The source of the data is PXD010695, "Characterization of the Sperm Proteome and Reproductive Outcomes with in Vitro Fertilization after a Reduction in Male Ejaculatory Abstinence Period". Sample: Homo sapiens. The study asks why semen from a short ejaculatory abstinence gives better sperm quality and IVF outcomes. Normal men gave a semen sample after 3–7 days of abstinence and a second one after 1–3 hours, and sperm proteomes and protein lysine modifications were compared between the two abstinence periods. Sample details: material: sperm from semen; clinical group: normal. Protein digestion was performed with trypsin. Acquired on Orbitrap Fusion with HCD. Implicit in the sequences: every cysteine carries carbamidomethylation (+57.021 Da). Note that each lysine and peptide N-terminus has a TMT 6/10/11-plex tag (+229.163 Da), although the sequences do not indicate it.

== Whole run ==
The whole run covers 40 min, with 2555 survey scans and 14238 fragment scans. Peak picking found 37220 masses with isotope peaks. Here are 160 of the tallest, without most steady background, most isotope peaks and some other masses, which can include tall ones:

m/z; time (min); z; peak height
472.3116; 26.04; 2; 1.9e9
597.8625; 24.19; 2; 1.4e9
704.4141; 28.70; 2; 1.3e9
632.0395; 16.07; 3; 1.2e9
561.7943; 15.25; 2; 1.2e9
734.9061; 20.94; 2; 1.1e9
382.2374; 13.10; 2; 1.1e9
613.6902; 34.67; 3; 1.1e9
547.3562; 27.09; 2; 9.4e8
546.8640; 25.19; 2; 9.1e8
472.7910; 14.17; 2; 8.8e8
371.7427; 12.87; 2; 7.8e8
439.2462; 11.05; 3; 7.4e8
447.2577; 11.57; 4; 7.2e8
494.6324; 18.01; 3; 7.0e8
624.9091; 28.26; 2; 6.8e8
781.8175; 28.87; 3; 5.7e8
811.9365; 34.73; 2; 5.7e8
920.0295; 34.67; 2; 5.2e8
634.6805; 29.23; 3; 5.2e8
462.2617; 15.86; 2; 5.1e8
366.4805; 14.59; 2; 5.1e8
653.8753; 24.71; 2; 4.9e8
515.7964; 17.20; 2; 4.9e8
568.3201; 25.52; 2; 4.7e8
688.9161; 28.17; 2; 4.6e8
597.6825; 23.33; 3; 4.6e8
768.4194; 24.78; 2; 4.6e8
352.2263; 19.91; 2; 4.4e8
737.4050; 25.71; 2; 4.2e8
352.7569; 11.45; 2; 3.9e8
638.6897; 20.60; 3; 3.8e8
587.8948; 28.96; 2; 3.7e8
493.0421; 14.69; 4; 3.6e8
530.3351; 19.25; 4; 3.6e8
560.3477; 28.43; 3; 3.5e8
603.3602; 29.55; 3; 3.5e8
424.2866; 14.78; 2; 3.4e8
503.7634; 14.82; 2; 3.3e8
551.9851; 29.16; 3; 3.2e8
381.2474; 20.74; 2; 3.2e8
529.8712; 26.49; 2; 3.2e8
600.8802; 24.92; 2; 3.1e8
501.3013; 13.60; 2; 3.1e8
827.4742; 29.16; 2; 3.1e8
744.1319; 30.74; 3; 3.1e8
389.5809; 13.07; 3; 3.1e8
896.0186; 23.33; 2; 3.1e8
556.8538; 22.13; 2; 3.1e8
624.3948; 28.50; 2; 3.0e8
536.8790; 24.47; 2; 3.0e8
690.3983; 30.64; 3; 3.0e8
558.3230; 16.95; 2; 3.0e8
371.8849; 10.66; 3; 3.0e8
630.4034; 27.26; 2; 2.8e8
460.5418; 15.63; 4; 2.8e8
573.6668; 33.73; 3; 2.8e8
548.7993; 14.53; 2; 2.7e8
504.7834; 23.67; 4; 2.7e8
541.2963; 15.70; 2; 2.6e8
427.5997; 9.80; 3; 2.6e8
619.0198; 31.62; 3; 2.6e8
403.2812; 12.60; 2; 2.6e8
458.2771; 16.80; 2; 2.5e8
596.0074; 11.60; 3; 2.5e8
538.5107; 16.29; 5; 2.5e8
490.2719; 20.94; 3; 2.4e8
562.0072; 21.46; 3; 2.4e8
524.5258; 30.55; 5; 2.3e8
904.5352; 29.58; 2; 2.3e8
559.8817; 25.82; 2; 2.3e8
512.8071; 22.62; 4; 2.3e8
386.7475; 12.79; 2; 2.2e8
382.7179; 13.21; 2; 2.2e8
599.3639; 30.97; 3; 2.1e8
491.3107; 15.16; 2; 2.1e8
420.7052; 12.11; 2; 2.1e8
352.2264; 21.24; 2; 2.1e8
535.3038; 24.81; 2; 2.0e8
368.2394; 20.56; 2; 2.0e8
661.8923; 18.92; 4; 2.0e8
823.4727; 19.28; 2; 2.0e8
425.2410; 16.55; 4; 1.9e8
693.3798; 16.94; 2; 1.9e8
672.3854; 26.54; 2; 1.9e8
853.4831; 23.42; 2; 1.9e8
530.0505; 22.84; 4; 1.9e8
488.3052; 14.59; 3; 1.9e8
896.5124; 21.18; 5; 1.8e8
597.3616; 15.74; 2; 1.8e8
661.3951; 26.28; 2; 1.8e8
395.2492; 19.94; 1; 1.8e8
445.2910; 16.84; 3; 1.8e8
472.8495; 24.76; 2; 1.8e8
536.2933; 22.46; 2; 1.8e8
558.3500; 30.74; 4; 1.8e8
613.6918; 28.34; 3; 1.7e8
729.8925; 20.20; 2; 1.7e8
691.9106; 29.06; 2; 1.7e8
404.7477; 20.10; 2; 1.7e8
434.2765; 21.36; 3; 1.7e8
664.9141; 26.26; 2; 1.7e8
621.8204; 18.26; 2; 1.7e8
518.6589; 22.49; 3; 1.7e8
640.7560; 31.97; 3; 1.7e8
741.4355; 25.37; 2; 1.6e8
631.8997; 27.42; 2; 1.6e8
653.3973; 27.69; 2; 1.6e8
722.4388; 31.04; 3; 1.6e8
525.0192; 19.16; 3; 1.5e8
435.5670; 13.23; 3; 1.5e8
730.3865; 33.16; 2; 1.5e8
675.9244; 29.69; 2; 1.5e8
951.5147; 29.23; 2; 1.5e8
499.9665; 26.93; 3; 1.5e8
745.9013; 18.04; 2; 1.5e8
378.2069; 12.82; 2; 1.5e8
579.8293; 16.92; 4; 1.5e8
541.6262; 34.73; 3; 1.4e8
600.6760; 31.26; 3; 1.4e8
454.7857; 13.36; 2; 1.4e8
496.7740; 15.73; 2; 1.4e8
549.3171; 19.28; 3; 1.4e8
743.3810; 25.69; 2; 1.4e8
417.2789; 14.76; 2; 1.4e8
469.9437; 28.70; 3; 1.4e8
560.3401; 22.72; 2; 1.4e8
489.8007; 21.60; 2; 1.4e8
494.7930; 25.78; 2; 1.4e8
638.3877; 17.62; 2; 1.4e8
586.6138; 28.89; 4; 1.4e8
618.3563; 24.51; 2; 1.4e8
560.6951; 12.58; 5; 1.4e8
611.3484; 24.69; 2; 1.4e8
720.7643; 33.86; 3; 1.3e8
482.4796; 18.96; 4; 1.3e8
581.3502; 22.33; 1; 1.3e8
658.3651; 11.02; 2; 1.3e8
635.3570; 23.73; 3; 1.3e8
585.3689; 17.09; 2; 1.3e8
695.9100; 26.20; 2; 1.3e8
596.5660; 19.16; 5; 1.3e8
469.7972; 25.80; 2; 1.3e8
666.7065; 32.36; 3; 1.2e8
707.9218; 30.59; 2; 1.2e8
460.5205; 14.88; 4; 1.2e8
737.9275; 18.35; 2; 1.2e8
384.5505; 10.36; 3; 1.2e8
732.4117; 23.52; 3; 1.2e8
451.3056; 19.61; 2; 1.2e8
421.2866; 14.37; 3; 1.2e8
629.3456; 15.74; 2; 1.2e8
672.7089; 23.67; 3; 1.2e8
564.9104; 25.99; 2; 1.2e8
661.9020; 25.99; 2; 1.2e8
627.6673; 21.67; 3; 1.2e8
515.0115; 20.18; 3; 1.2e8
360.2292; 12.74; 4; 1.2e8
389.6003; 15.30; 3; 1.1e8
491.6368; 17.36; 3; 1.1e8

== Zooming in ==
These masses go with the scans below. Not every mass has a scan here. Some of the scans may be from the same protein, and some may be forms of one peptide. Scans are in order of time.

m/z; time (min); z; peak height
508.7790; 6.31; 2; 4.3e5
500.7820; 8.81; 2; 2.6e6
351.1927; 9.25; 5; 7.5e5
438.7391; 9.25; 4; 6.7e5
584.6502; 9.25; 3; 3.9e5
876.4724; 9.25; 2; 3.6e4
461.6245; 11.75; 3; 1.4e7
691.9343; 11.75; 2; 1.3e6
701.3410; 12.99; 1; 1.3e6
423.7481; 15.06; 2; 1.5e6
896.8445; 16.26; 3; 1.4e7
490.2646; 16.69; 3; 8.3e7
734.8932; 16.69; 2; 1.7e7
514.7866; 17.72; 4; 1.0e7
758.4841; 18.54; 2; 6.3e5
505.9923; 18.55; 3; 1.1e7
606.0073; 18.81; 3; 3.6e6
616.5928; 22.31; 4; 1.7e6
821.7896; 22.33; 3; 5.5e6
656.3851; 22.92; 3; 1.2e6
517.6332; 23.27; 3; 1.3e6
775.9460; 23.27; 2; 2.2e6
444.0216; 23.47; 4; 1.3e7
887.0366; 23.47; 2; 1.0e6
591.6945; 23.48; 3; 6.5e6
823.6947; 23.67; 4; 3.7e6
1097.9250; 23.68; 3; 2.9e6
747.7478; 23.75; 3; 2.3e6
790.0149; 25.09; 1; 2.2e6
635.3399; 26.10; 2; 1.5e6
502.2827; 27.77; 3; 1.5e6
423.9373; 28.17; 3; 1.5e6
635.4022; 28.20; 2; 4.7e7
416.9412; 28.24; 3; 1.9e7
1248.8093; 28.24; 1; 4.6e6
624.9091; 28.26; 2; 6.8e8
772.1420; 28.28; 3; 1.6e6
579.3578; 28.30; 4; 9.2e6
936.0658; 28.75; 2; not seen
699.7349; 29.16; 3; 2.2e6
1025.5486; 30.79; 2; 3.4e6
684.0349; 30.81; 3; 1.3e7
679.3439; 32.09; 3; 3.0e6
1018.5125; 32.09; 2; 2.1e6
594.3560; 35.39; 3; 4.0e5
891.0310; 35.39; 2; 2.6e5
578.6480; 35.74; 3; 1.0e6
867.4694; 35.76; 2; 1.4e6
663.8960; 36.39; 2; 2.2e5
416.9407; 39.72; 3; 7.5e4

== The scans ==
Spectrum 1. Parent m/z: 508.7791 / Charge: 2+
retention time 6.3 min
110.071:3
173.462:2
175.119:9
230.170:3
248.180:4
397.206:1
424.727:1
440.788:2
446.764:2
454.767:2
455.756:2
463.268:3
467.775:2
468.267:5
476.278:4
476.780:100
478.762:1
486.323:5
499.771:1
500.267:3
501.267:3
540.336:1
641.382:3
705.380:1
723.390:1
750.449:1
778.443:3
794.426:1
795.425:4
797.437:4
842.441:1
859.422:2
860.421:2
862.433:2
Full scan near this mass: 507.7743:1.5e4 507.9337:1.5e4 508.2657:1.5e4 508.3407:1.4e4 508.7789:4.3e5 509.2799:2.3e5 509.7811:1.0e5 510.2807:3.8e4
Possible sequences: {"GAM(ox)VTHR": "90%"}
Source protein: Long-chain-fatty-acid--CoA ligase 1 (ACSL1, P33121)
What each peak is: 476.780 = precursor-CH4SO^2+, 175.119 = y1, 641.382 = b5-CH4SO, 110.071 = Imm-H, 778.443 = b6-CH4SO, 500.267 = precursor-NH3^2+, 230.170 = cleaved tag, 842.441 = b6, 540.336 = b4-CH4SO, 499.771 = precursor-H2O^2+, 705.380 = b5

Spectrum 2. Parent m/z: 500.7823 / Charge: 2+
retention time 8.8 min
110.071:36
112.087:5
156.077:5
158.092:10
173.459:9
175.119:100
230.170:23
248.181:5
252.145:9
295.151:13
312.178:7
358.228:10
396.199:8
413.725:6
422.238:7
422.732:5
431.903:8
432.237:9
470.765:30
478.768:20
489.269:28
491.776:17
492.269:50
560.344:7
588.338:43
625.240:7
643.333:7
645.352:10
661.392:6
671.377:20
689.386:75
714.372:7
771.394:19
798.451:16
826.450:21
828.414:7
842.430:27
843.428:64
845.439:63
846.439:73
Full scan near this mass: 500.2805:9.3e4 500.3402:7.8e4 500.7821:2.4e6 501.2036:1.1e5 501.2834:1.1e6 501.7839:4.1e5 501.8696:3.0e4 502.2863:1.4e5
Compared with scan 1, the neutral mass is about 15.99 Da lighter. Shared peaks include scan 1's y1. Moved by the same mass: that scan's b5 to 689.386, b6 to 826.450.
Possible sequences: {"GAMVTHR": "99%"}
Source protein: Long-chain-fatty-acid--CoA ligase 1 (ACSL1, P33121)
What each peak is: 175.119 = y1, 689.386 = b5, 492.269 = precursor-NH3^2+, 588.338 = b4, 110.071 = Imm-H, 489.269 = b3, 230.170 = cleaved tag, 826.450 = b6, 671.377 = b5-H2O, 491.776 = precursor-H2O^2+, 798.451 = a6, 295.151 = y2-NH3, 158.092 = y1-NH3, 358.228 = b2, 396.199 = y3-NH3, 560.344 = a4, 643.333 = y5, 312.178 = y2, 714.372 = y6, 661.392 = a5, 413.725 = b6^2+, 112.087 = Imm-R-NH3

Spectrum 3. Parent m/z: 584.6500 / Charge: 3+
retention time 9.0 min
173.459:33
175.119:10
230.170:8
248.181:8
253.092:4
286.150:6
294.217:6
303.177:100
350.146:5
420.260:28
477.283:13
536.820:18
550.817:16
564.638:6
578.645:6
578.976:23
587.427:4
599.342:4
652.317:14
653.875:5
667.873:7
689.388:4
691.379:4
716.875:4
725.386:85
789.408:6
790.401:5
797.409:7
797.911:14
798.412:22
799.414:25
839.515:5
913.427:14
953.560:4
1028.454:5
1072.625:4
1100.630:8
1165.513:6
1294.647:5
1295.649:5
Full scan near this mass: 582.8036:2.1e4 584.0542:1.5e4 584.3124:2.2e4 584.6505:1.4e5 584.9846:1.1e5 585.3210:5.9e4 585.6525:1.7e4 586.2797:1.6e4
Possible sequences: {"KHDNFPHN(deam)QR": "99%"}
Source protein: Translin-associated protein X (TSNAX, Q99598)
What each peak is: 303.177 = y2, 725.386 = b8^2+, 420.260 = b3^2+, 578.976 = precursor-NH3^3+, 550.817 = b5^2+, 652.317 = y5, 913.427 = y7, 477.283 = b4^2+, 175.119 = y1, 230.170 = cleaved tag, 1100.630 = b5, 667.873 = b7^2+, 286.150 = y2-NH3, 789.408 = b9^2+, 578.645 = precursor-H2O^3+, 294.217 = b1^2+, 1165.513 = y9, 350.146 = internal PHN(deam), 1028.454 = y8, 839.515 = b3, 599.342 = b6^2+, 1072.625 = a5, 953.560 = b4, 587.427 = b1, 253.092 = internal HD, 716.875 = b8-NH3^2+

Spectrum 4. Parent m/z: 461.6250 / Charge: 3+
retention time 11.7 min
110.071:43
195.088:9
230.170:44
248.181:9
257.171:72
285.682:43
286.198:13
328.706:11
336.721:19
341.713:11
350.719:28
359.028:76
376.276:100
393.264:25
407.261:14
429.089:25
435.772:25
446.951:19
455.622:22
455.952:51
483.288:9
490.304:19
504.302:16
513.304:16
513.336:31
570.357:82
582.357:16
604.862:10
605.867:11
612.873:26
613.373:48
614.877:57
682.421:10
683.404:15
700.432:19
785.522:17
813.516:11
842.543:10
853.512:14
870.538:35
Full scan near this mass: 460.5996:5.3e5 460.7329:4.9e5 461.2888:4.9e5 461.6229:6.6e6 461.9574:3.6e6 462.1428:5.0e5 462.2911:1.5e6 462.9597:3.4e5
Possible sequences: {"RGGVTLGHK": "95%"}
Source protein: Sorbitol dehydrogenase (SORD, Q00796)
What each peak is: 376.276 = y1, 570.357 = y3, 257.171 = y2^2+, 455.952 = precursor-NH3^3+, 230.170 = cleaved tag, 110.071 = Imm-H, 285.682 = y3^2+, 870.538 = b7, 513.336 = y2, 350.719 = b5^2+, 435.772 = b7^2+, 455.622 = precursor-H2O^3+, 700.432 = b5, 785.522 = a6, 504.302 = b8^2+, 582.357 = b4-NH3, 683.404 = b5-NH3, 407.261 = b6^2+, 853.512 = b7-NH3, 813.516 = b6, 341.713 = b5-H2O^2+, 842.543 = a7, 682.421 = b5-H2O, 195.088 = internal GH, 483.288 = b3-NH3

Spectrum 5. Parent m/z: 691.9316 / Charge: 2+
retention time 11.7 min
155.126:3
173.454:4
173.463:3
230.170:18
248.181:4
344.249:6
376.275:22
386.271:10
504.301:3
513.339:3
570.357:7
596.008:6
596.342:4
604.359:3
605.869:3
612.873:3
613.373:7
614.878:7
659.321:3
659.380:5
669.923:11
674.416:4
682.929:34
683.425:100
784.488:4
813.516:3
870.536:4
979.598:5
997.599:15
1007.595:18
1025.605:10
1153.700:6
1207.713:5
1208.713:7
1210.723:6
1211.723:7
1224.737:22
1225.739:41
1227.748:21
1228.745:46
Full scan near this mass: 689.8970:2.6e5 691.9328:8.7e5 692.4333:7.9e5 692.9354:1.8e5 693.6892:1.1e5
Same neutral mass as scan 4, in a different charge state and at about the same time. Recurring here: that scan's b6, b7, b8^2+, y1, y2 and y3.
Possible sequences: {"RGGVTLGHK": "90%"}
Source protein: Sorbitol dehydrogenase (SORD, Q00796)
What each peak is: 683.425 = precursor-NH3^2+, 682.929 = precursor-H2O^2+, 376.275 = y1, 230.170 = cleaved tag, 1007.595 = b8, 997.599 = y8, 386.271 = b1, 570.357 = y3, 979.598 = a8, 870.536 = b7, 784.488 = y5, 813.516 = b6, 513.339 = y2, 504.301 = b8^2+

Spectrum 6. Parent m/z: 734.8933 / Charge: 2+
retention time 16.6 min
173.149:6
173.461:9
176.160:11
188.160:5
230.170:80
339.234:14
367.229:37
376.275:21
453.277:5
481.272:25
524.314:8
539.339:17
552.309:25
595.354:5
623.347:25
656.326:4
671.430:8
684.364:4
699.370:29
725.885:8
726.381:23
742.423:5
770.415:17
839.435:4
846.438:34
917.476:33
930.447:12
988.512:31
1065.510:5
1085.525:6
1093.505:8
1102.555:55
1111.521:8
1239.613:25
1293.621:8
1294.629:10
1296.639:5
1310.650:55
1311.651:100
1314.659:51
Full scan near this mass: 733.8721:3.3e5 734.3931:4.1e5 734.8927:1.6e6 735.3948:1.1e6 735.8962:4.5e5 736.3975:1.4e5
Possible sequences: {"HNAAFCYK": "99%"}
Source protein: Sorbitol dehydrogenase (SORD, Q00796)
What each peak is: 230.170 = cleaved tag, 1102.555 = y7, 367.229 = b1, 846.438 = y4, 917.476 = y5, 988.512 = y6, 699.370 = y3, 481.272 = b2, 623.347 = b4, 552.309 = b3, 726.381 = precursor-NH3^2+, 376.275 = y1, 770.415 = b5, 539.339 = y2, 339.234 = a1, 930.447 = b6, 725.885 = precursor-H2O^2+, 524.314 = a3, 1093.505 = b7, 1085.525 = y7-NH3, 453.277 = a2, 742.423 = a5, 595.354 = a4, 1065.510 = a7

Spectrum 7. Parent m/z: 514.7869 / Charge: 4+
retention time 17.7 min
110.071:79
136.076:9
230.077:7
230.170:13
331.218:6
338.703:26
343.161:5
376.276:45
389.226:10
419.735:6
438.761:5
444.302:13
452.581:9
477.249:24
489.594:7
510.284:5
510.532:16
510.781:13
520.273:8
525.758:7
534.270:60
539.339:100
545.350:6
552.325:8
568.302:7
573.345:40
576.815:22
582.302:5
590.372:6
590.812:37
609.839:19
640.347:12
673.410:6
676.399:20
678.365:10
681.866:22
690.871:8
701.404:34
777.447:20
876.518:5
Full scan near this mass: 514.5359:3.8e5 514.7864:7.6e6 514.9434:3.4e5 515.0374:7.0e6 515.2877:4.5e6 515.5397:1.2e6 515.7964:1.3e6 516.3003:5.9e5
Possible sequences: {"TLEQHDNIVTHYK": "99%"}
Source protein: General vesicular transport factor p115 (USO1, O60763)
What each peak is: 539.339 = y2, 110.071 = Imm-H, 534.270 = b7^2+, 376.276 = y1, 573.345 = b3, 590.812 = b8^2+, 701.404 = b4, 338.703 = y3^2+, 477.249 = b6^2+, 681.866 = b10-H2O^2+, 676.399 = y3, 777.447 = y4, 609.839 = y8^2+, 510.532 = precursor-NH3^4+, 230.170 = cleaved tag, 510.781 = precursor-NH3^4+ M+1, 444.302 = b2, 640.347 = b9^2+, 678.365 = y9^2+, 389.226 = y4^2+, 452.581 = y9^3+, 136.076 = Imm-Y, 552.325 = y7^2+, 690.871 = b10^2+, 230.077 = internal DN, 525.758 = b7-NH3^2+, 419.735 = b5^2+, 545.350 = a3, 331.218 = b1, 673.410 = a4, 510.284 = precursor-H2O^4+, 343.161 = internal DNI, 582.302 = b8-NH3^2+, 876.518 = y5, 438.761 = y5^2+

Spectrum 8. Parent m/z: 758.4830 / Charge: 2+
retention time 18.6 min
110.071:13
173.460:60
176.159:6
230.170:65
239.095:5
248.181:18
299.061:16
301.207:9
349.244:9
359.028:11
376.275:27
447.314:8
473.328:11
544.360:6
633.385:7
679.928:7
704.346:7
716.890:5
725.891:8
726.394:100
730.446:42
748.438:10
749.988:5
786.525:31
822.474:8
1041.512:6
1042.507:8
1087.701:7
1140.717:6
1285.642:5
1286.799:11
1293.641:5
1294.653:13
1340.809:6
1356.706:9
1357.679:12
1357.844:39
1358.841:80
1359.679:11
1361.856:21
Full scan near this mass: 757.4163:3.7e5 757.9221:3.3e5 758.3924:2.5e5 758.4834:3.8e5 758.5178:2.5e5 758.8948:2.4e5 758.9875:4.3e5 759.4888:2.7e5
Possible sequences: {"AQKPWAK": "99%"}
Source protein: Protein kinase C and casein kinase substrate in neurons protein 2 (PACSIN2, Q9UNF0) (or a close relative)
What each peak is: 230.170 = cleaved tag, 730.446 = y4, 786.525 = b3, 376.275 = y1, 301.207 = b1, 447.314 = y2, 1087.701 = y5, 544.360 = y5^2+

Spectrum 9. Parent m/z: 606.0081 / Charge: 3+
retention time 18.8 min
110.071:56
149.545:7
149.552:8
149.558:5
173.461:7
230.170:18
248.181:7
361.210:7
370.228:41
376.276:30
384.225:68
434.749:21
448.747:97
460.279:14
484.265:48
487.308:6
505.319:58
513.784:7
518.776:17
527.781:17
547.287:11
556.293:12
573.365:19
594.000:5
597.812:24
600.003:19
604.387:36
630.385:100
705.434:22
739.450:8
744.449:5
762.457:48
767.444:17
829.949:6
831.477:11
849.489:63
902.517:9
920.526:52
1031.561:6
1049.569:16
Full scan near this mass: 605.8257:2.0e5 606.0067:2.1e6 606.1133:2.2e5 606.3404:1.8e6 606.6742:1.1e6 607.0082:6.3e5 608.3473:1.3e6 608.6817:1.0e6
Possible sequences: {"MVLGHEASGTVEK": "99%"}
Source protein: Sorbitol dehydrogenase (SORD, Q00796)
What each peak is: 630.385 = b4, 448.747 = b6^2+, 384.225 = b5^2+, 849.489 = y6, 505.319 = y2, 110.071 = Imm-H, 920.526 = y7, 762.457 = y5, 484.265 = b7^2+, 604.387 = y3, 376.276 = y1, 597.812 = b10-H2O^2+, 705.434 = y4, 600.003 = precursor-H2O^3+, 573.365 = b3, 230.170 = cleaved tag, 527.781 = b8^2+, 518.776 = b8-H2O^2+, 767.444 = b5, 1049.569 = y8, 460.279 = b2, 556.293 = b9^2+, 831.477 = y6-H2O, 547.287 = b9-H2O^2+, 902.517 = y7-H2O, 739.450 = a5, 361.210 = b1, 1031.561 = y8-H2O, 487.308 = y2-H2O, 744.449 = y5-H2O

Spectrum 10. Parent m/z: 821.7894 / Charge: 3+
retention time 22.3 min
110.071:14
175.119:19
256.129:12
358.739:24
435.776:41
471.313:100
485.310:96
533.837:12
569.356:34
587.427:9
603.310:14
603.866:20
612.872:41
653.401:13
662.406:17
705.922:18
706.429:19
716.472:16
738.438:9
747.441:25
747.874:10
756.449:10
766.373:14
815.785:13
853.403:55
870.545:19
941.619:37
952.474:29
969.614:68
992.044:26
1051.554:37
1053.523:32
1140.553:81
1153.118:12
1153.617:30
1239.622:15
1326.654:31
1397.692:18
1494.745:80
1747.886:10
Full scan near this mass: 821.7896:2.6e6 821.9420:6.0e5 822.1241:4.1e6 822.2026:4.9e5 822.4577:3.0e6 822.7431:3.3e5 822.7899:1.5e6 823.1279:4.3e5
Possible sequences: {"KEPGVPASVSTVSYGELER": "99%"}
Source protein: Isoform 2 of Myosin-14 (MYH14, Q7Z406-2)
What each peak is: 485.310 = b5^2+, 1140.553 = y10, 1494.745 = y14, 969.614 = b5, 853.403 = y7, 612.872 = b8^2+, 435.776 = b4^2+, 941.619 = a5, 569.356 = b7^2+, 1053.523 = y9, 1326.654 = y12, 952.474 = y8, 747.441 = b11-H2O^2+, 358.739 = b2^2+, 603.866 = b8-H2O^2+, 175.119 = y1, 870.545 = b4, 706.429 = b10^2+ M+1, 1397.692 = y13, 705.922 = b10^2+, 662.406 = b9^2+, 716.472 = b2, 1239.622 = y11, 603.310 = y5, 766.373 = y6, 815.785 = precursor-H2O^3+, 653.401 = b9-H2O^2+, 533.837 = b6^2+, 256.129 = internal PAS, 747.874 = y14^2+, 756.449 = b11^2+, 1747.886 = y17, 587.427 = b1

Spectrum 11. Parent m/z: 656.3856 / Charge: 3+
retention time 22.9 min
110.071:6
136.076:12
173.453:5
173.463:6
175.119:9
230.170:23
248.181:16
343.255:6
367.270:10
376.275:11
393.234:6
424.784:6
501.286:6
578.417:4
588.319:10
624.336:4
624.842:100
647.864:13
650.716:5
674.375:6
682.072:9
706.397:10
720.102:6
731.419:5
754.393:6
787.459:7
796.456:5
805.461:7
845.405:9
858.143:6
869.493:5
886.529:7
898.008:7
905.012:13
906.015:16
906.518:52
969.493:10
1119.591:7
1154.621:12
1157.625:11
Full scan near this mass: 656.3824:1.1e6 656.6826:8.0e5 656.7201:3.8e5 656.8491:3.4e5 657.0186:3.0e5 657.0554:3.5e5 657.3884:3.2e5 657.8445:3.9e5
Possible sequences: {"YLAEVAAGDDKK": "99%"}
Source protein: 14-3-3 protein zeta/delta (YWHAZ, P63104)
What each peak is: 230.170 = cleaved tag, 136.076 = Imm-Y, 376.275 = y1, 367.270 = y2^2+, 706.397 = b4, 805.461 = b5, 1119.591 = b9, 787.459 = b5-H2O, 393.234 = b1, 424.784 = y3^2+, 650.716 = precursor-NH3^3+, 731.419 = y10^2+

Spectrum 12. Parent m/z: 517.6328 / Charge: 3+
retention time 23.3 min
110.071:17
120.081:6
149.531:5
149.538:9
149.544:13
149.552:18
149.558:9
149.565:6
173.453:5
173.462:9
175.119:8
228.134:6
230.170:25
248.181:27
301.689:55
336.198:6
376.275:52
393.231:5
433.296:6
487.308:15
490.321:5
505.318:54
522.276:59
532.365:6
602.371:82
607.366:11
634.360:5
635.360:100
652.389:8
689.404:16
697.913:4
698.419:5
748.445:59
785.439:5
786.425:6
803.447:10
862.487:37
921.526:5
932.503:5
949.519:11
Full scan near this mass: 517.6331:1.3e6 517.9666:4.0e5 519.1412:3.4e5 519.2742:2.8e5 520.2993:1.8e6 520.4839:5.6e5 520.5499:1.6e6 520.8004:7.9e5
Possible sequences: {"YEILNSPEK": "99%"}
Source protein: 14-3-3 protein zeta/delta (YWHAZ, P63104) (or a close relative)
What each peak is: 635.360 = b3, 602.371 = y3, 522.276 = b2, 748.445 = b4, 301.689 = y3^2+, 505.318 = y2, 376.275 = y1, 862.487 = b5, 230.170 = cleaved tag, 689.404 = y4, 487.308 = y2-H2O, 949.519 = b6, 607.366 = a3, 803.447 = y5, 228.134 = internal LN, 336.198 = y4-H2O^2+, 786.425 = y5-NH3, 785.439 = y5-H2O, 393.231 = b1, 921.526 = a6

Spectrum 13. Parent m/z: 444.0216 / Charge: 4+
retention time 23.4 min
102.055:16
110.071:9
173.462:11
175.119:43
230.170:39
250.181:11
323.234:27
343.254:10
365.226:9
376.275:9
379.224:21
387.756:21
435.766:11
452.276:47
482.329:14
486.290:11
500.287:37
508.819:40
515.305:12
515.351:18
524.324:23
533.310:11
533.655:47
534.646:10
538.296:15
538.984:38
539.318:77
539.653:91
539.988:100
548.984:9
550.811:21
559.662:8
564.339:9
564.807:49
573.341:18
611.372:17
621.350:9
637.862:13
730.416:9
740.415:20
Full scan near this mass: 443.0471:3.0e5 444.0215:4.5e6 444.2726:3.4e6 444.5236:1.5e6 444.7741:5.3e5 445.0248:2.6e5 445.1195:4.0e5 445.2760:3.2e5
Possible sequences: {"LREEIEELKR": "99%"}
Source protein: General vesicular transport factor p115 (USO1, O60763)
What each peak is: 564.807 = b7^2+, 533.655 = b9^3+, 452.276 = y5^2+, 175.119 = y1, 508.819 = y6^2+, 230.170 = cleaved tag, 500.287 = b6^2+, 323.234 = y3^2+, 379.224 = b4^2+, 387.756 = y4^2+, 740.415 = b4-NH3, 515.351 = y2-NH3, 573.341 = y7^2+, 611.372 = b3-NH3, 102.055 = Imm-E, 482.329 = b2-NH3, 637.862 = y8^2+, 250.181 = b2^2+, 435.766 = b5^2+, 343.254 = b1, 564.339 = y7-H2O^2+, 621.350 = b8^2+

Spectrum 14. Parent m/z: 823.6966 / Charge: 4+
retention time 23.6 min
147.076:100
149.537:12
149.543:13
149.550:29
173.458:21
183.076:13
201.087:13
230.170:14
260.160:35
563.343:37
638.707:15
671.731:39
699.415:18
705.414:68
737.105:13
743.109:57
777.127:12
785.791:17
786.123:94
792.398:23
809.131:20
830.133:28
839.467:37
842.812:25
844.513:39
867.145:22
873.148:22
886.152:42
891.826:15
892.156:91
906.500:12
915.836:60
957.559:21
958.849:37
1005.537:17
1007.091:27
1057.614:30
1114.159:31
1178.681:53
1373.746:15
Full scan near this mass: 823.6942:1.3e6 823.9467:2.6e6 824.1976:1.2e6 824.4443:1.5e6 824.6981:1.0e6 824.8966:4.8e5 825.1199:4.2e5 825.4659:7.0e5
Possible sequences: {"KVEGQLGCKPEVTIECTGAEASIQ": "99%"}
Source protein: Sorbitol dehydrogenase (SORD, Q00796)
What each peak is: 147.076 = y1, 786.123 = b15^3+, 892.156 = b18^3+, 705.414 = b13^3+, 915.836 = b19^3+, 743.109 = b14^3+, 1178.681 = b15^2+, 844.513 = b9^2+, 671.731 = b12^3+, 563.343 = b9^3+, 958.849 = b20^3+, 839.467 = b16^3+, 260.160 = y2, 1114.159 = b14^2+, 1057.614 = b13^2+, 1007.091 = b12^2+, 873.148 = b17^3+, 957.559 = b11^2+, 638.707 = b11^3+, 230.170 = cleaved tag, 183.076 = internal AE-H2O, 201.087 = internal AE

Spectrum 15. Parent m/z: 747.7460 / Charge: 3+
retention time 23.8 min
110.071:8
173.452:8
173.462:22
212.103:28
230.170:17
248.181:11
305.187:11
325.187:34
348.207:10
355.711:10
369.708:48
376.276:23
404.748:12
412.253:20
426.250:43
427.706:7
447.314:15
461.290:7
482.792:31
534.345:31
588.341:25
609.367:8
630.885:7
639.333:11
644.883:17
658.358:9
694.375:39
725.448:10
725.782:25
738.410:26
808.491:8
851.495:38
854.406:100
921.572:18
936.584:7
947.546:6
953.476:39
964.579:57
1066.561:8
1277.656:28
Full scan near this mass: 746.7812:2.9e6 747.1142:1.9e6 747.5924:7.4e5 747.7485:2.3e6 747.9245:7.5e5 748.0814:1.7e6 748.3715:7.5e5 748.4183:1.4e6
Possible sequences: unassigned

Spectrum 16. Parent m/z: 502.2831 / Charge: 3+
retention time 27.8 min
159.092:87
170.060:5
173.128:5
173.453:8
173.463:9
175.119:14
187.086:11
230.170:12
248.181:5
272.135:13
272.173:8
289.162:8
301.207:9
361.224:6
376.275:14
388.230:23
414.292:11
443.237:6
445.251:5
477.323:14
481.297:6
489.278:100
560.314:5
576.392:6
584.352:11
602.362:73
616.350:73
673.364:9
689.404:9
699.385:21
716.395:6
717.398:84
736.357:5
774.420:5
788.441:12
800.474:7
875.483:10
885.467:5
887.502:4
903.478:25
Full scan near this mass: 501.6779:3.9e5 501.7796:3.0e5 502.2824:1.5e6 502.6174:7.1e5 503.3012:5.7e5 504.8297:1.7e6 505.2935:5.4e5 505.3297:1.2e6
Possible sequences: {"AISDTWLTVNR": "99%"}
Source protein: Islet cell autoantigen 1 (ICA1, Q05084)
What each peak is: 489.278 = y4, 159.092 = Imm-W, 717.398 = b5, 616.350 = b4, 602.362 = y5, 903.478 = b6, 388.230 = y3, 699.385 = b5-H2O, 175.119 = y1, 272.135 = y2-NH3, 230.170 = cleaved tag, 788.441 = y6, 414.292 = b2, 584.352 = y5-H2O, 875.483 = a6, 689.404 = a5, 301.207 = b1, 289.162 = y2, 885.467 = b6-H2O, 445.251 = y7^2+

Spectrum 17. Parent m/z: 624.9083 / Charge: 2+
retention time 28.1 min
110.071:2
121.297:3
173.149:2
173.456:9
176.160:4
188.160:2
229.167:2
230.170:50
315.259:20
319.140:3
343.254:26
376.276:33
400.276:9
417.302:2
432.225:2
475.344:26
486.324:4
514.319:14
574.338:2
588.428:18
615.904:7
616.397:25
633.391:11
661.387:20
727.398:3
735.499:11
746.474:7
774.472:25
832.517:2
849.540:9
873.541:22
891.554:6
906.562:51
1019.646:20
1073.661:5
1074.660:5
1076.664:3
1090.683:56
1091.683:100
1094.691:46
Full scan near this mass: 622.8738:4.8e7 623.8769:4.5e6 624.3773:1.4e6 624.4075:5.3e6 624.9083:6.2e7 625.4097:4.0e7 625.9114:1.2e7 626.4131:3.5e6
Possible sequences: {"IGNFIVK": "99%"}
Source protein: Sorbitol dehydrogenase (SORD, Q00796)
What each peak is: 906.562 = y6, 230.170 = cleaved tag, 376.276 = y1, 343.254 = b1, 475.344 = y2, 616.397 = precursor-NH3^2+, 774.472 = b5, 873.541 = b6, 661.387 = b4, 315.259 = a1, 588.428 = y3, 514.319 = b3, 633.391 = a4, 735.499 = y4, 400.276 = b2, 849.540 = y5, 746.474 = a5, 615.904 = precursor-H2O^2+, 486.324 = a3, 319.140 = internal GNF, 832.517 = y5-NH3, 432.225 = internal GNFI

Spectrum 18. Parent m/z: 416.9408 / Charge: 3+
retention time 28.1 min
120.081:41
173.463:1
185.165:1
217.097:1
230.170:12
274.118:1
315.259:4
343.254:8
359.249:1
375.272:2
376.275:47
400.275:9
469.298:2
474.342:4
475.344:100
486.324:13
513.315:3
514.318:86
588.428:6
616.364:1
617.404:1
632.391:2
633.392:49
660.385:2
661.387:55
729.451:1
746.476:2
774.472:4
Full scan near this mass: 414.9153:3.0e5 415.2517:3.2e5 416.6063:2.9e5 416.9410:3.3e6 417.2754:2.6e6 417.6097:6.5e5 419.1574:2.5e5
Same neutral mass as scan 17, at another charge and at about the same time. The peaks in common include that scan's b1, b2, b3, b4, b5, y1, y2 and y3.
Possible sequences: {"IGNFIVK": "99%"}
Source protein: Sorbitol dehydrogenase (SORD, Q00796)
What each peak is: 475.344 = y2, 514.318 = b3, 661.387 = b4, 633.392 = a4, 376.275 = y1, 120.081 = Imm-F, 486.324 = a3, 230.170 = cleaved tag, 400.275 = b2, 343.254 = b1, 588.428 = y3, 315.259 = a1, 774.472 = b5, 746.476 = a5, 359.249 = y1-NH3

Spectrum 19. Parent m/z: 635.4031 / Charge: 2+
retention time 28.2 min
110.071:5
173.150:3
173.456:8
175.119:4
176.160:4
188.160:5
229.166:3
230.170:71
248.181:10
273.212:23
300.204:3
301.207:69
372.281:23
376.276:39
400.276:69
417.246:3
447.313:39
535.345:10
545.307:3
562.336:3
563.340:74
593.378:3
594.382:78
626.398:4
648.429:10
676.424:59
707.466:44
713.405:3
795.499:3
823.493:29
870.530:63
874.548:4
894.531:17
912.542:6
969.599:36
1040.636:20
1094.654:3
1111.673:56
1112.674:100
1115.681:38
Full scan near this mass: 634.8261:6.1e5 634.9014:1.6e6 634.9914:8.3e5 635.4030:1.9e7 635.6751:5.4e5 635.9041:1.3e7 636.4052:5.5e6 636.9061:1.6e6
Possible sequences: {"AVYIFAK": "99%"}
Source protein: Glutathione S-transferase theta-2B (GSTT2B, P0CG30) (or a close relative)
What each peak is: 594.382 = y3, 563.340 = b3, 230.170 = cleaved tag, 400.276 = b2, 301.207 = b1, 870.530 = y5, 676.424 = b4, 707.466 = y4, 376.276 = y1, 447.313 = y2, 969.599 = y6, 823.493 = b5, 273.212 = a1, 372.281 = a2, 894.531 = b6, 648.429 = a4, 535.345 = a3, 626.398 = precursor-H2O^2+, 795.499 = a5

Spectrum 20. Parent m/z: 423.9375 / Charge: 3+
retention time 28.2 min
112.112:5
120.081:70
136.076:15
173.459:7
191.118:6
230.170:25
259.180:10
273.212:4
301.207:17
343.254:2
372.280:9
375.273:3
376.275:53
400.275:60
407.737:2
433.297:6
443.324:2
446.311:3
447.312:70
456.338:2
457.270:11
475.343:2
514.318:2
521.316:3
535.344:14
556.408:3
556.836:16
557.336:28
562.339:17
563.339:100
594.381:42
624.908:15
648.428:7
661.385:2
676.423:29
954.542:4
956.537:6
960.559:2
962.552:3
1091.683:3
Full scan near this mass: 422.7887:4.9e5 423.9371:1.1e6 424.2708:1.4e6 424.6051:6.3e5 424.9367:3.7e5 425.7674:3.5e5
The same neutral mass as scan 19, at another charge and at about the same time. Shared peaks include scan 19's b1, b2, b3, b4, y1, y2 and y3.
Possible sequences: {"AVYIFAK": "99%"}
Source protein: Glutathione S-transferase theta-2B (GSTT2B, P0CG30) (or a close relative)
What each peak is: 563.339 = b3, 447.312 = y2, 120.081 = Imm-F, 400.275 = b2, 376.275 = y1, 594.381 = y3, 676.423 = b4, 230.170 = cleaved tag, 301.207 = b1, 136.076 = Imm-Y, 535.344 = a3, 372.280 = a2, 648.428 = a4, 273.212 = a1

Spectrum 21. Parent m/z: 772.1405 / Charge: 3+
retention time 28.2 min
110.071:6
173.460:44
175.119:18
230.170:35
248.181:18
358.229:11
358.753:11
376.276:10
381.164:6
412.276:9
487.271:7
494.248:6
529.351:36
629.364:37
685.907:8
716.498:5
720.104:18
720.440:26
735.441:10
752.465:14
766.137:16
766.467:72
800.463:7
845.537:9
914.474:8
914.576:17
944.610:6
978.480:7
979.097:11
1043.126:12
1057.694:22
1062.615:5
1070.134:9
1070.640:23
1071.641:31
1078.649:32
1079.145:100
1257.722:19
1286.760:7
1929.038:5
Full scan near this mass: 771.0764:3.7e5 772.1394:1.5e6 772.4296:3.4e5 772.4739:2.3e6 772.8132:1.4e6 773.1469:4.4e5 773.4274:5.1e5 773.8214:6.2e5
Possible sequences: {"QEALKNDLVEALKR": "99%"}
Source protein: F-actin-capping protein subunit beta (CAPZB, P47756)
What each peak is: 766.467 = precursor-NH3^3+, 629.364 = b7^2+, 529.351 = y7^2+, 230.170 = cleaved tag, 1057.694 = y7, 1257.722 = b7, 175.119 = y1, 914.576 = y12^2+, 766.137 = precursor-H2O^3+, 358.753 = y4^2+, 358.229 = b1, 979.097 = y13^2+, 735.441 = b9^2+, 845.537 = y5, 685.907 = b8^2+, 487.271 = b2, 1286.760 = y9, 944.610 = y6, 716.498 = y4

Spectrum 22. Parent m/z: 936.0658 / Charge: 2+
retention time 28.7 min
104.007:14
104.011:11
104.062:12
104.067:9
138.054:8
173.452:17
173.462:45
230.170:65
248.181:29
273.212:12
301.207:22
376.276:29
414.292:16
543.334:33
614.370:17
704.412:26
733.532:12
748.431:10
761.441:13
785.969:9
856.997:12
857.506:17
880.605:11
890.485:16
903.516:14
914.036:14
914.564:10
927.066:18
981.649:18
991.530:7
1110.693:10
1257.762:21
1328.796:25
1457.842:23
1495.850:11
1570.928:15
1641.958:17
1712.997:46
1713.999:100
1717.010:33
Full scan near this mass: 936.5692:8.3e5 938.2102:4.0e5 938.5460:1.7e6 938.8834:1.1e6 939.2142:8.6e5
Possible sequences: {"ALEAFETFKK": "99%"}
Source protein: Sorbitol dehydrogenase (SORD, Q00796)
What each peak is: 230.170 = cleaved tag, 543.334 = b3, 376.276 = y1, 1328.796 = y7, 1457.842 = y8, 301.207 = b1, 1257.762 = y6, 981.649 = y4, 927.066 = precursor-H2O^2+, 614.370 = b4, 414.292 = b2, 890.485 = b6, 1570.928 = y9, 761.441 = b5, 733.532 = y2, 273.212 = a1, 880.605 = y3, 1495.850 = b9, 748.431 = b9^2+, 1110.693 = y5, 785.969 = y9^2+, 991.530 = b7

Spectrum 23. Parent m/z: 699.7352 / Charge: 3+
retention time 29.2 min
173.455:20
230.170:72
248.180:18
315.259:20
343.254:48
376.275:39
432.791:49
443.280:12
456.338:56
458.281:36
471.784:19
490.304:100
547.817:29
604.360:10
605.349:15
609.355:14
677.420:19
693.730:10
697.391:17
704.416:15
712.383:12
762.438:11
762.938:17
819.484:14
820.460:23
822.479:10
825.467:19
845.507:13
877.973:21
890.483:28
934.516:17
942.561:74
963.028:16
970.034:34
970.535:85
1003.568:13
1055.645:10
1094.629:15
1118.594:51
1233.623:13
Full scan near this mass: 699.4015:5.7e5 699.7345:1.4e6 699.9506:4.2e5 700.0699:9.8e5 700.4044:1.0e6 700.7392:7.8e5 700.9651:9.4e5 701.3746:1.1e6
Possible sequences: {"IDFVGELN(deam)DKMK": "99%"}
Source protein: Puromycin-sensitive aminopeptidase (NPEPPS, P55786) (or a close relative)
What each peak is: 490.304 = y4^2+, 230.170 = cleaved tag, 1118.594 = b8, 432.791 = y3^2+, 343.254 = b1, 376.275 = y1, 458.281 = b2, 547.817 = y5^2+, 890.483 = b6, 820.460 = y10^2+, 877.973 = y11^2+, 315.259 = a1, 697.391 = y8^2+, 1094.629 = y5, 605.349 = b3, 704.416 = b4, 1003.568 = b7, 1233.623 = b9, 693.730 = precursor-H2O^3+, 604.360 = y6^2+

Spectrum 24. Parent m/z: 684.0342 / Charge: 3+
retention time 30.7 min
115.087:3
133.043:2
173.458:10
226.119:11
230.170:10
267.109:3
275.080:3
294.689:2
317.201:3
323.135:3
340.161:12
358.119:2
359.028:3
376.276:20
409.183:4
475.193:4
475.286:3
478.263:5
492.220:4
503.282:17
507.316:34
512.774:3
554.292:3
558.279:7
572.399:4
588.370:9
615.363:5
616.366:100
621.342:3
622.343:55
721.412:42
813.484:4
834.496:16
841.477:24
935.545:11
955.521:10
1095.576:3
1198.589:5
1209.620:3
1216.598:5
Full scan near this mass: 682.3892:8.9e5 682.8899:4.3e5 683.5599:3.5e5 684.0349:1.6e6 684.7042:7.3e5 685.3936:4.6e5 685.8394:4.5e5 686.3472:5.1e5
Possible sequences: {"SWLPQNCTLVDMK": "99%"}
Source protein: Bifunctional phosphoribosylaminoimidazole carboxylase/phosphoribosylaminoimidazole succinocarboxamide synthetase (PAICS, P22234)
What each peak is: 616.366 = b3, 622.343 = y3, 721.412 = y4, 507.316 = y2, 841.477 = b5, 376.276 = y1, 503.282 = b2, 834.496 = y5, 340.161 = internal PQN, 935.545 = y6, 226.119 = internal PQ, 230.170 = cleaved tag, 955.521 = b6, 588.370 = a3, 1198.589 = b8-H2O, 1216.598 = b8, 813.484 = a5, 1095.576 = y7, 475.286 = a2, 275.080 = internal NC, 1209.620 = y8, 317.201 = b1, 133.043 = Imm-C(cam)

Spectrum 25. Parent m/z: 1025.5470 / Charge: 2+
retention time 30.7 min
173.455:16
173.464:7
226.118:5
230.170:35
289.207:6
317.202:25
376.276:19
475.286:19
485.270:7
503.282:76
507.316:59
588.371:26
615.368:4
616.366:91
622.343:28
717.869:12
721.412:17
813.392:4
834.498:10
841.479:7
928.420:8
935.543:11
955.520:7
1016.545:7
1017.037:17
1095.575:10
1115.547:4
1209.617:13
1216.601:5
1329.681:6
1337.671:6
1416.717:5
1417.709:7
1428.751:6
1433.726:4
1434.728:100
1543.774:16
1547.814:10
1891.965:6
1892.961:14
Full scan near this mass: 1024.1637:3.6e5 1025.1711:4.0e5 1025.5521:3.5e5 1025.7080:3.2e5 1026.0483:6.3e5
The same neutral mass as scan 24, at another charge and at about the same time. The peaks in common include scan 24's y1, y2, y3, y4, y5, y6, y7 and y8.
Possible sequences: {"SWLPQNCTLVDMK": "99%"}
Source protein: Bifunctional phosphoribosylaminoimidazole carboxylase/phosphoribosylaminoimidazole succinocarboxamide synthetase (PAICS, P22234)
What each peak is: 1434.728 = y10, 616.366 = b3, 503.282 = b2, 507.316 = y2, 230.170 = cleaved tag, 622.343 = y3, 588.371 = a3, 317.202 = b1, 376.276 = y1, 475.286 = a2, 1017.037 = precursor-NH3^2+, 721.412 = y4, 1543.774 = b11, 1209.617 = y8, 717.869 = y10^2+, 935.543 = y6, 834.498 = y5, 1547.814 = y11, 1095.575 = y7, 841.479 = b5, 1016.545 = precursor-H2O^2+, 1417.709 = y10-NH3, 485.270 = b2-H2O, 955.520 = b6, 1428.751 = b10, 1329.681 = b9, 1337.671 = y9, 289.207 = a1, 226.118 = internal PQ, 1216.601 = b8, 1416.717 = y10-H2O, 1115.547 = b7

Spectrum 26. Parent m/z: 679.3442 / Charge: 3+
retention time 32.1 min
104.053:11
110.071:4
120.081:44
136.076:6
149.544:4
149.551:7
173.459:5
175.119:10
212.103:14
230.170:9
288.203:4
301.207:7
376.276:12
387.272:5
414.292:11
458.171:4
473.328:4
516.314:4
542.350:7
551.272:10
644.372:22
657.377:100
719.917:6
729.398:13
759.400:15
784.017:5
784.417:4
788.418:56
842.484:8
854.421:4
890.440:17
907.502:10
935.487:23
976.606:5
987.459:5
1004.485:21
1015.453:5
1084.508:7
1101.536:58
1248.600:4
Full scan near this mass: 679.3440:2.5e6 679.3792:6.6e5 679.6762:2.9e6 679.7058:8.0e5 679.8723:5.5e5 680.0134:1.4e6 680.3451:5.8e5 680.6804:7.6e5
Possible sequences: {"AIQDMFPNMDQEVIR": "99%"}
Source protein: Toll-interacting protein (TOLLIP, Q9H0E2)
What each peak is: 657.377 = b4, 1101.536 = y9, 788.418 = b5, 120.081 = Imm-F, 935.487 = b6, 644.372 = y5, 1004.485 = y8, 890.440 = y7, 759.400 = y6, 212.103 = internal PN, 414.292 = b2, 104.053 = Imm-M, 551.272 = y9^2+, 175.119 = y1, 230.170 = cleaved tag, 542.350 = b3, 1084.508 = y9-NH3, 301.207 = b1, 387.272 = y3, 987.459 = y8-NH3, 288.203 = y2, 458.171 = internal PNMD, 516.314 = y4, 1248.600 = y10

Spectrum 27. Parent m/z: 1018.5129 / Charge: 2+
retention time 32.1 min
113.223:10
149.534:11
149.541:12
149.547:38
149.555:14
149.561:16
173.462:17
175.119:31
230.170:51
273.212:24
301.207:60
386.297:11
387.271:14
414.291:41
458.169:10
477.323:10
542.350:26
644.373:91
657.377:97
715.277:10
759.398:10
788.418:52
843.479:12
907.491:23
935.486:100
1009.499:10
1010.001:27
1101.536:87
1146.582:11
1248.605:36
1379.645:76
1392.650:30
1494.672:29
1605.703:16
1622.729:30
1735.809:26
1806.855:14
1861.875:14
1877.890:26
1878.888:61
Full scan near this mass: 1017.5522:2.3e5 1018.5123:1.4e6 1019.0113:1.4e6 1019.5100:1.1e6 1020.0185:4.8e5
Same neutral mass as scan 26, at another charge and at about the same time. The peaks in common include scan 26's b5, b6, y1, y3, y5, y6, y9 and y10.
Possible sequences: {"AIQDMFPNMDQEVIR": "99%"}
Source protein: Toll-interacting protein (TOLLIP, Q9H0E2)
What each peak is: 935.486 = b6, 657.377 = b4, 644.373 = y5, 1101.536 = y9, 1379.645 = y11, 301.207 = b1, 788.418 = b5, 230.170 = cleaved tag, 414.291 = b2, 1248.605 = y10, 175.119 = y1, 1392.650 = b10, 1622.729 = y13, 1494.672 = y12, 1010.001 = precursor-NH3^2+, 542.350 = b3, 1735.809 = y14, 273.212 = a1, 907.491 = a6, 1605.703 = y13-NH3, 387.271 = y3, 386.297 = a2, 1146.582 = b8, 759.398 = y6, 1009.499 = precursor-H2O^2+, 458.169 = internal PNMD, 715.277 = internal PNMDQE

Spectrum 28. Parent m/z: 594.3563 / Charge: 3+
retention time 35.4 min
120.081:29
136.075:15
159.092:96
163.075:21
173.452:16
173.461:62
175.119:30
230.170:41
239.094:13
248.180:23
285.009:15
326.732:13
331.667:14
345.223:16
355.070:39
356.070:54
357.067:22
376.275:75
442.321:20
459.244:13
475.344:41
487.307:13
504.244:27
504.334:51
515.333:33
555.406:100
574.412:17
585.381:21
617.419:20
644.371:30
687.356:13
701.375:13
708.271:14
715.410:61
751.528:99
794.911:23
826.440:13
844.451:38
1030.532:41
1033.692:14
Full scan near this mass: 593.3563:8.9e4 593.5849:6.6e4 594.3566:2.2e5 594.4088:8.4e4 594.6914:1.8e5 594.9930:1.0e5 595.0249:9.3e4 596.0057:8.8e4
Possible sequences: {"VLLPVWEAEGLGLR": "99%"}
Source protein: E3 ubiquitin-protein ligase HECTD3 (HECTD3, Q5T447)
What each peak is: 555.406 = b3, 751.528 = b5, 159.092 = Imm-W, 715.410 = y7, 1030.532 = y9, 230.170 = cleaved tag, 844.451 = y8, 515.333 = y5, 644.371 = y6, 175.119 = y1, 442.321 = b2, 345.223 = y3, 826.440 = y8-H2O

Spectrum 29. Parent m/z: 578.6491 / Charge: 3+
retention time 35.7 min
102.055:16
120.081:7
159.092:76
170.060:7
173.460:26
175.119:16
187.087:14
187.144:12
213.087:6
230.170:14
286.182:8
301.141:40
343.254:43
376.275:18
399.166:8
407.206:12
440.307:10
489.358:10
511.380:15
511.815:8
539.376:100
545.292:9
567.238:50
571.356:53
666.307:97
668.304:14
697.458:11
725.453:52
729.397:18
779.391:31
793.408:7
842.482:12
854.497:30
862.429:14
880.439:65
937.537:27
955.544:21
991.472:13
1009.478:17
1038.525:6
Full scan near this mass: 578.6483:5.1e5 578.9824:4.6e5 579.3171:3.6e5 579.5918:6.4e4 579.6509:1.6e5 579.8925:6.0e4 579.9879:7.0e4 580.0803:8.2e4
Possible sequences: {"LPVWETIVCTMR": "99%"}
Source protein: AH receptor-interacting protein (AIP, O00170)
What each peak is: 539.376 = b3, 666.307 = y5, 159.092 = Imm-W, 880.439 = y7, 725.453 = b4, 567.238 = y4, 343.254 = b1, 779.391 = y6, 854.497 = b5, 937.537 = b6-H2O, 955.544 = b6, 1009.478 = y8, 175.119 = y1, 102.055 = Imm-E, 511.380 = a3, 862.429 = y7-H2O, 230.170 = cleaved tag, 991.472 = y8-H2O, 407.206 = y3, 697.458 = a4, 440.307 = b2

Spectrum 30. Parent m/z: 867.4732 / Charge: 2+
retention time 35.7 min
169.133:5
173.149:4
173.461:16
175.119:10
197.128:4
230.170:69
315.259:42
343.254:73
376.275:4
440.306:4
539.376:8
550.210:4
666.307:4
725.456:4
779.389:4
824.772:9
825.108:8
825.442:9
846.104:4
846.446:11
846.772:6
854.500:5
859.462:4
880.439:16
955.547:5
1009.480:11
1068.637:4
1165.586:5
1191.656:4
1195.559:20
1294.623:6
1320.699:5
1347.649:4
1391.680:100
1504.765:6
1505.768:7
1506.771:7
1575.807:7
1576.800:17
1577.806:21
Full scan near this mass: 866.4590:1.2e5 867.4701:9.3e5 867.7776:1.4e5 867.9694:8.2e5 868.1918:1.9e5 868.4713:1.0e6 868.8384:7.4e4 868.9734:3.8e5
The same neutral mass as scan 29, in a different charge state and at about the same time. Shared peaks include that scan's b4, b5, b6, y1, y5, y6, y7 and y8.
Possible sequences: {"LPVWETIVCTMR": "90%"}
Source protein: AH receptor-interacting protein (AIP, O00170)
What each peak is: 1391.680 = y11, 343.254 = b1, 230.170 = cleaved tag, 315.259 = a1, 1195.559 = y9, 880.439 = y7, 1009.480 = y8, 175.119 = y1, 539.376 = b3, 1294.623 = y10, 169.133 = internal PV-CO, 854.500 = b5, 955.547 = b6, 1068.637 = b7, 666.307 = y5, 550.210 = y4-NH3, 440.306 = b2, 725.456 = b4, 779.389 = y6, 197.128 = internal PV

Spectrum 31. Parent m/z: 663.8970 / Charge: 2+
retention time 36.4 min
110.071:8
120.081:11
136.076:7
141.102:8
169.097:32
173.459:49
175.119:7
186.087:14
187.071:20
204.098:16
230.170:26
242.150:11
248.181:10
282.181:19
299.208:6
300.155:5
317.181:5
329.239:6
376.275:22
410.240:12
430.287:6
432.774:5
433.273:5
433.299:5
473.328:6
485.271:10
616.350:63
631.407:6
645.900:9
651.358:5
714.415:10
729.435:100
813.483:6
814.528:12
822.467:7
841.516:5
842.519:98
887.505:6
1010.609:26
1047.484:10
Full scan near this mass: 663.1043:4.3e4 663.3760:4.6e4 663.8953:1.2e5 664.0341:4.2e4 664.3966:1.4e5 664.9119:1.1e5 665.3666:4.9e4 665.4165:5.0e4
Possible sequences: {"SIADLLPALQG": "99%"}
Source protein: Glycerol-3-phosphate phosphatase (PGP, A6NDG6)
What each peak is: 729.435 = b5, 842.519 = b6, 616.350 = b4, 169.097 = internal PA, 1010.609 = b8, 230.170 = cleaved tag, 187.071 = y2-NH3, 282.181 = internal LPA, 204.098 = y2, 186.087 = y2-H2O, 410.240 = internal PALQ, 814.528 = a6, 242.150 = internal LQ, 485.271 = y5, 141.102 = internal PA-CO, 430.287 = b2, 473.328 = a3, 317.181 = y3, 300.155 = y3-NH3

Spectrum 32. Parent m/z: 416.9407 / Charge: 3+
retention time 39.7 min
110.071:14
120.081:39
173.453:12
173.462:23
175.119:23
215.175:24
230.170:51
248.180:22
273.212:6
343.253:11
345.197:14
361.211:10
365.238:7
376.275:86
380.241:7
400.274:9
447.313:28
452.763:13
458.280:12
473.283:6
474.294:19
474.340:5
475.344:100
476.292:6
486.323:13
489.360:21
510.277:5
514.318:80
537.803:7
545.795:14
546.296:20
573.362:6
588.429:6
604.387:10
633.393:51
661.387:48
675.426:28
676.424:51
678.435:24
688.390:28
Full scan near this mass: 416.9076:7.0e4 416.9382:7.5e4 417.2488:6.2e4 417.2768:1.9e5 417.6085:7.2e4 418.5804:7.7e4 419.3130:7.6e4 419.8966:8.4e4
The same precursor as scan 18, but 12 min later. The peaks in common include scan 18's b1, b2, b3, b4, y1, y2 and y3.
Possible sequences: {"IGNFIVK": "99%"}
Source protein: Sorbitol dehydrogenase (SORD, Q00796)
What each peak is: 475.344 = y2, 376.275 = y1, 514.318 = b3, 230.170 = cleaved tag, 633.393 = a4, 661.387 = b4, 120.081 = Imm-F, 486.323 = a3, 343.253 = b1, 400.274 = b2, 588.429 = y3

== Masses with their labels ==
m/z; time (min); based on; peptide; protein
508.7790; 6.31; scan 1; GAM(ox)VTHR; ACSL1
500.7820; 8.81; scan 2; GAMVTHR; ACSL1
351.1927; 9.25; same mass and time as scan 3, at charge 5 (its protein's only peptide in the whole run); KHDNFPHN(deam)QR; TSNAX (rests on one peptide)
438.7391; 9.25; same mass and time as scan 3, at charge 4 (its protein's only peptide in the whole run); KHDNFPHN(deam)QR; TSNAX (rests on one peptide)
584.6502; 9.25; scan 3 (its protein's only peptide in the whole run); KHDNFPHN(deam)QR; TSNAX (rests on one peptide)
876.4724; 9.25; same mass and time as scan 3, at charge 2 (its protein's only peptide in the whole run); KHDNFPHN(deam)QR; TSNAX (rests on one peptide)
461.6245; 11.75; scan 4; RGGVTLGHK; SORD
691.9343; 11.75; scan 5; RGGVTLGHK; SORD
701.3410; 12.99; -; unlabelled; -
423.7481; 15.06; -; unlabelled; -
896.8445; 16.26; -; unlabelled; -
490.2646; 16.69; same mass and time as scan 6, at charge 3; HNAAFCYK; SORD
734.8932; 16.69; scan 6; HNAAFCYK; SORD
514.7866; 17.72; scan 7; TLEQHDNIVTHYK; USO1
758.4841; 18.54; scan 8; AQKPWAK; PACSIN2 (or a close relative)
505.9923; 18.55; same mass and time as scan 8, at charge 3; AQKPWAK; PACSIN2 (or a close relative)
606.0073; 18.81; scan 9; MVLGHEASGTVEK; SORD
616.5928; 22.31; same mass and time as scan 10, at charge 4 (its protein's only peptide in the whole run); KEPGVPASVSTVSYGELER; MYH14 (rests on one peptide)
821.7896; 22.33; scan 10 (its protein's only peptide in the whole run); KEPGVPASVSTVSYGELER; MYH14 (rests on one peptide)
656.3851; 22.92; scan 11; YLAEVAAGDDKK; YWHAZ
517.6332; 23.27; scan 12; YEILNSPEK; YWHAZ (or a close relative)
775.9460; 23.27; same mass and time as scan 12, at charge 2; YEILNSPEK; YWHAZ (or a close relative)
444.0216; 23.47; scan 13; LREEIEELKR; USO1
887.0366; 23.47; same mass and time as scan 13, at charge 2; LREEIEELKR; USO1
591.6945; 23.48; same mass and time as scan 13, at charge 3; LREEIEELKR; USO1
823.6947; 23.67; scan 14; KVEGQLGCKPEVTIECTGAEASIQ; SORD
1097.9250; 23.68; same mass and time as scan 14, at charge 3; KVEGQLGCKPEVTIECTGAEASIQ; SORD
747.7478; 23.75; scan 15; unlabelled; -
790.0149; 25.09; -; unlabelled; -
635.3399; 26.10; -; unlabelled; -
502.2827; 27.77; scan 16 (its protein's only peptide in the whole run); AISDTWLTVNR; ICA1 (rests on one peptide)
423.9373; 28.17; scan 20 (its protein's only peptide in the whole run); AVYIFAK; GSTT2B (or a close relative) (rests on one peptide)
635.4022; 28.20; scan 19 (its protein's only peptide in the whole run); AVYIFAK; GSTT2B (or a close relative) (rests on one peptide)
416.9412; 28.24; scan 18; IGNFIVK; SORD
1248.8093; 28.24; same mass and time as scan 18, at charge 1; IGNFIVK; SORD
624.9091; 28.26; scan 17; IGNFIVK; SORD
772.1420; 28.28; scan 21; QEALKNDLVEALKR; CAPZB
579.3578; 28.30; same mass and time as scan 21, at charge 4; QEALKNDLVEALKR; CAPZB
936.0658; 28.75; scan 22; ALEAFETFKK; SORD
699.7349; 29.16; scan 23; IDFVGELN(deam)DKMK; NPEPPS (or a close relative)
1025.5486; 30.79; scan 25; SWLPQNCTLVDMK; PAICS
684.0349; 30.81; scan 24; SWLPQNCTLVDMK; PAICS
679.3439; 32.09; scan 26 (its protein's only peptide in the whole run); AIQDMFPNMDQEVIR; TOLLIP (rests on one peptide)
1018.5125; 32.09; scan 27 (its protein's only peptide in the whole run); AIQDMFPNMDQEVIR; TOLLIP (rests on one peptide)
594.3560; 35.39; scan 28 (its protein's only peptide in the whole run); VLLPVWEAEGLGLR; HECTD3 (rests on one peptide)
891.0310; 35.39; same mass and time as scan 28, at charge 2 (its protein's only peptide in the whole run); VLLPVWEAEGLGLR; HECTD3 (rests on one peptide)
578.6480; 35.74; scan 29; LPVWETIVCTMR; AIP
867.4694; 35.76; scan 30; LPVWETIVCTMR; AIP
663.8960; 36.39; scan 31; SIADLLPALQG; PGP
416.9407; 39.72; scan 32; IGNFIVK; SORD

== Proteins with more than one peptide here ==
- Scans 4, 5, 6, 9, 14, 17, 18, 22 and 32: 6 peptides of Sorbitol dehydrogenase (SORD, Q00796). These scans cover residues 57-63, 66-78, 135-142, 167-175, 235-258 and 331-340 of its 357 residues.
- Scans 7 and 13: 2 peptides of General vesicular transport factor p115 (USO1, O60763). These scans cover residues 644-656 and 735-744 of its 962 residues.
- Scans 11 and 12: 2 peptides of 14-3-3 protein zeta/delta (YWHAZ, P63104). These scans cover residues 128-139 and 179-187 of its 245 residues. 1 of the peptides could also come from a close relative.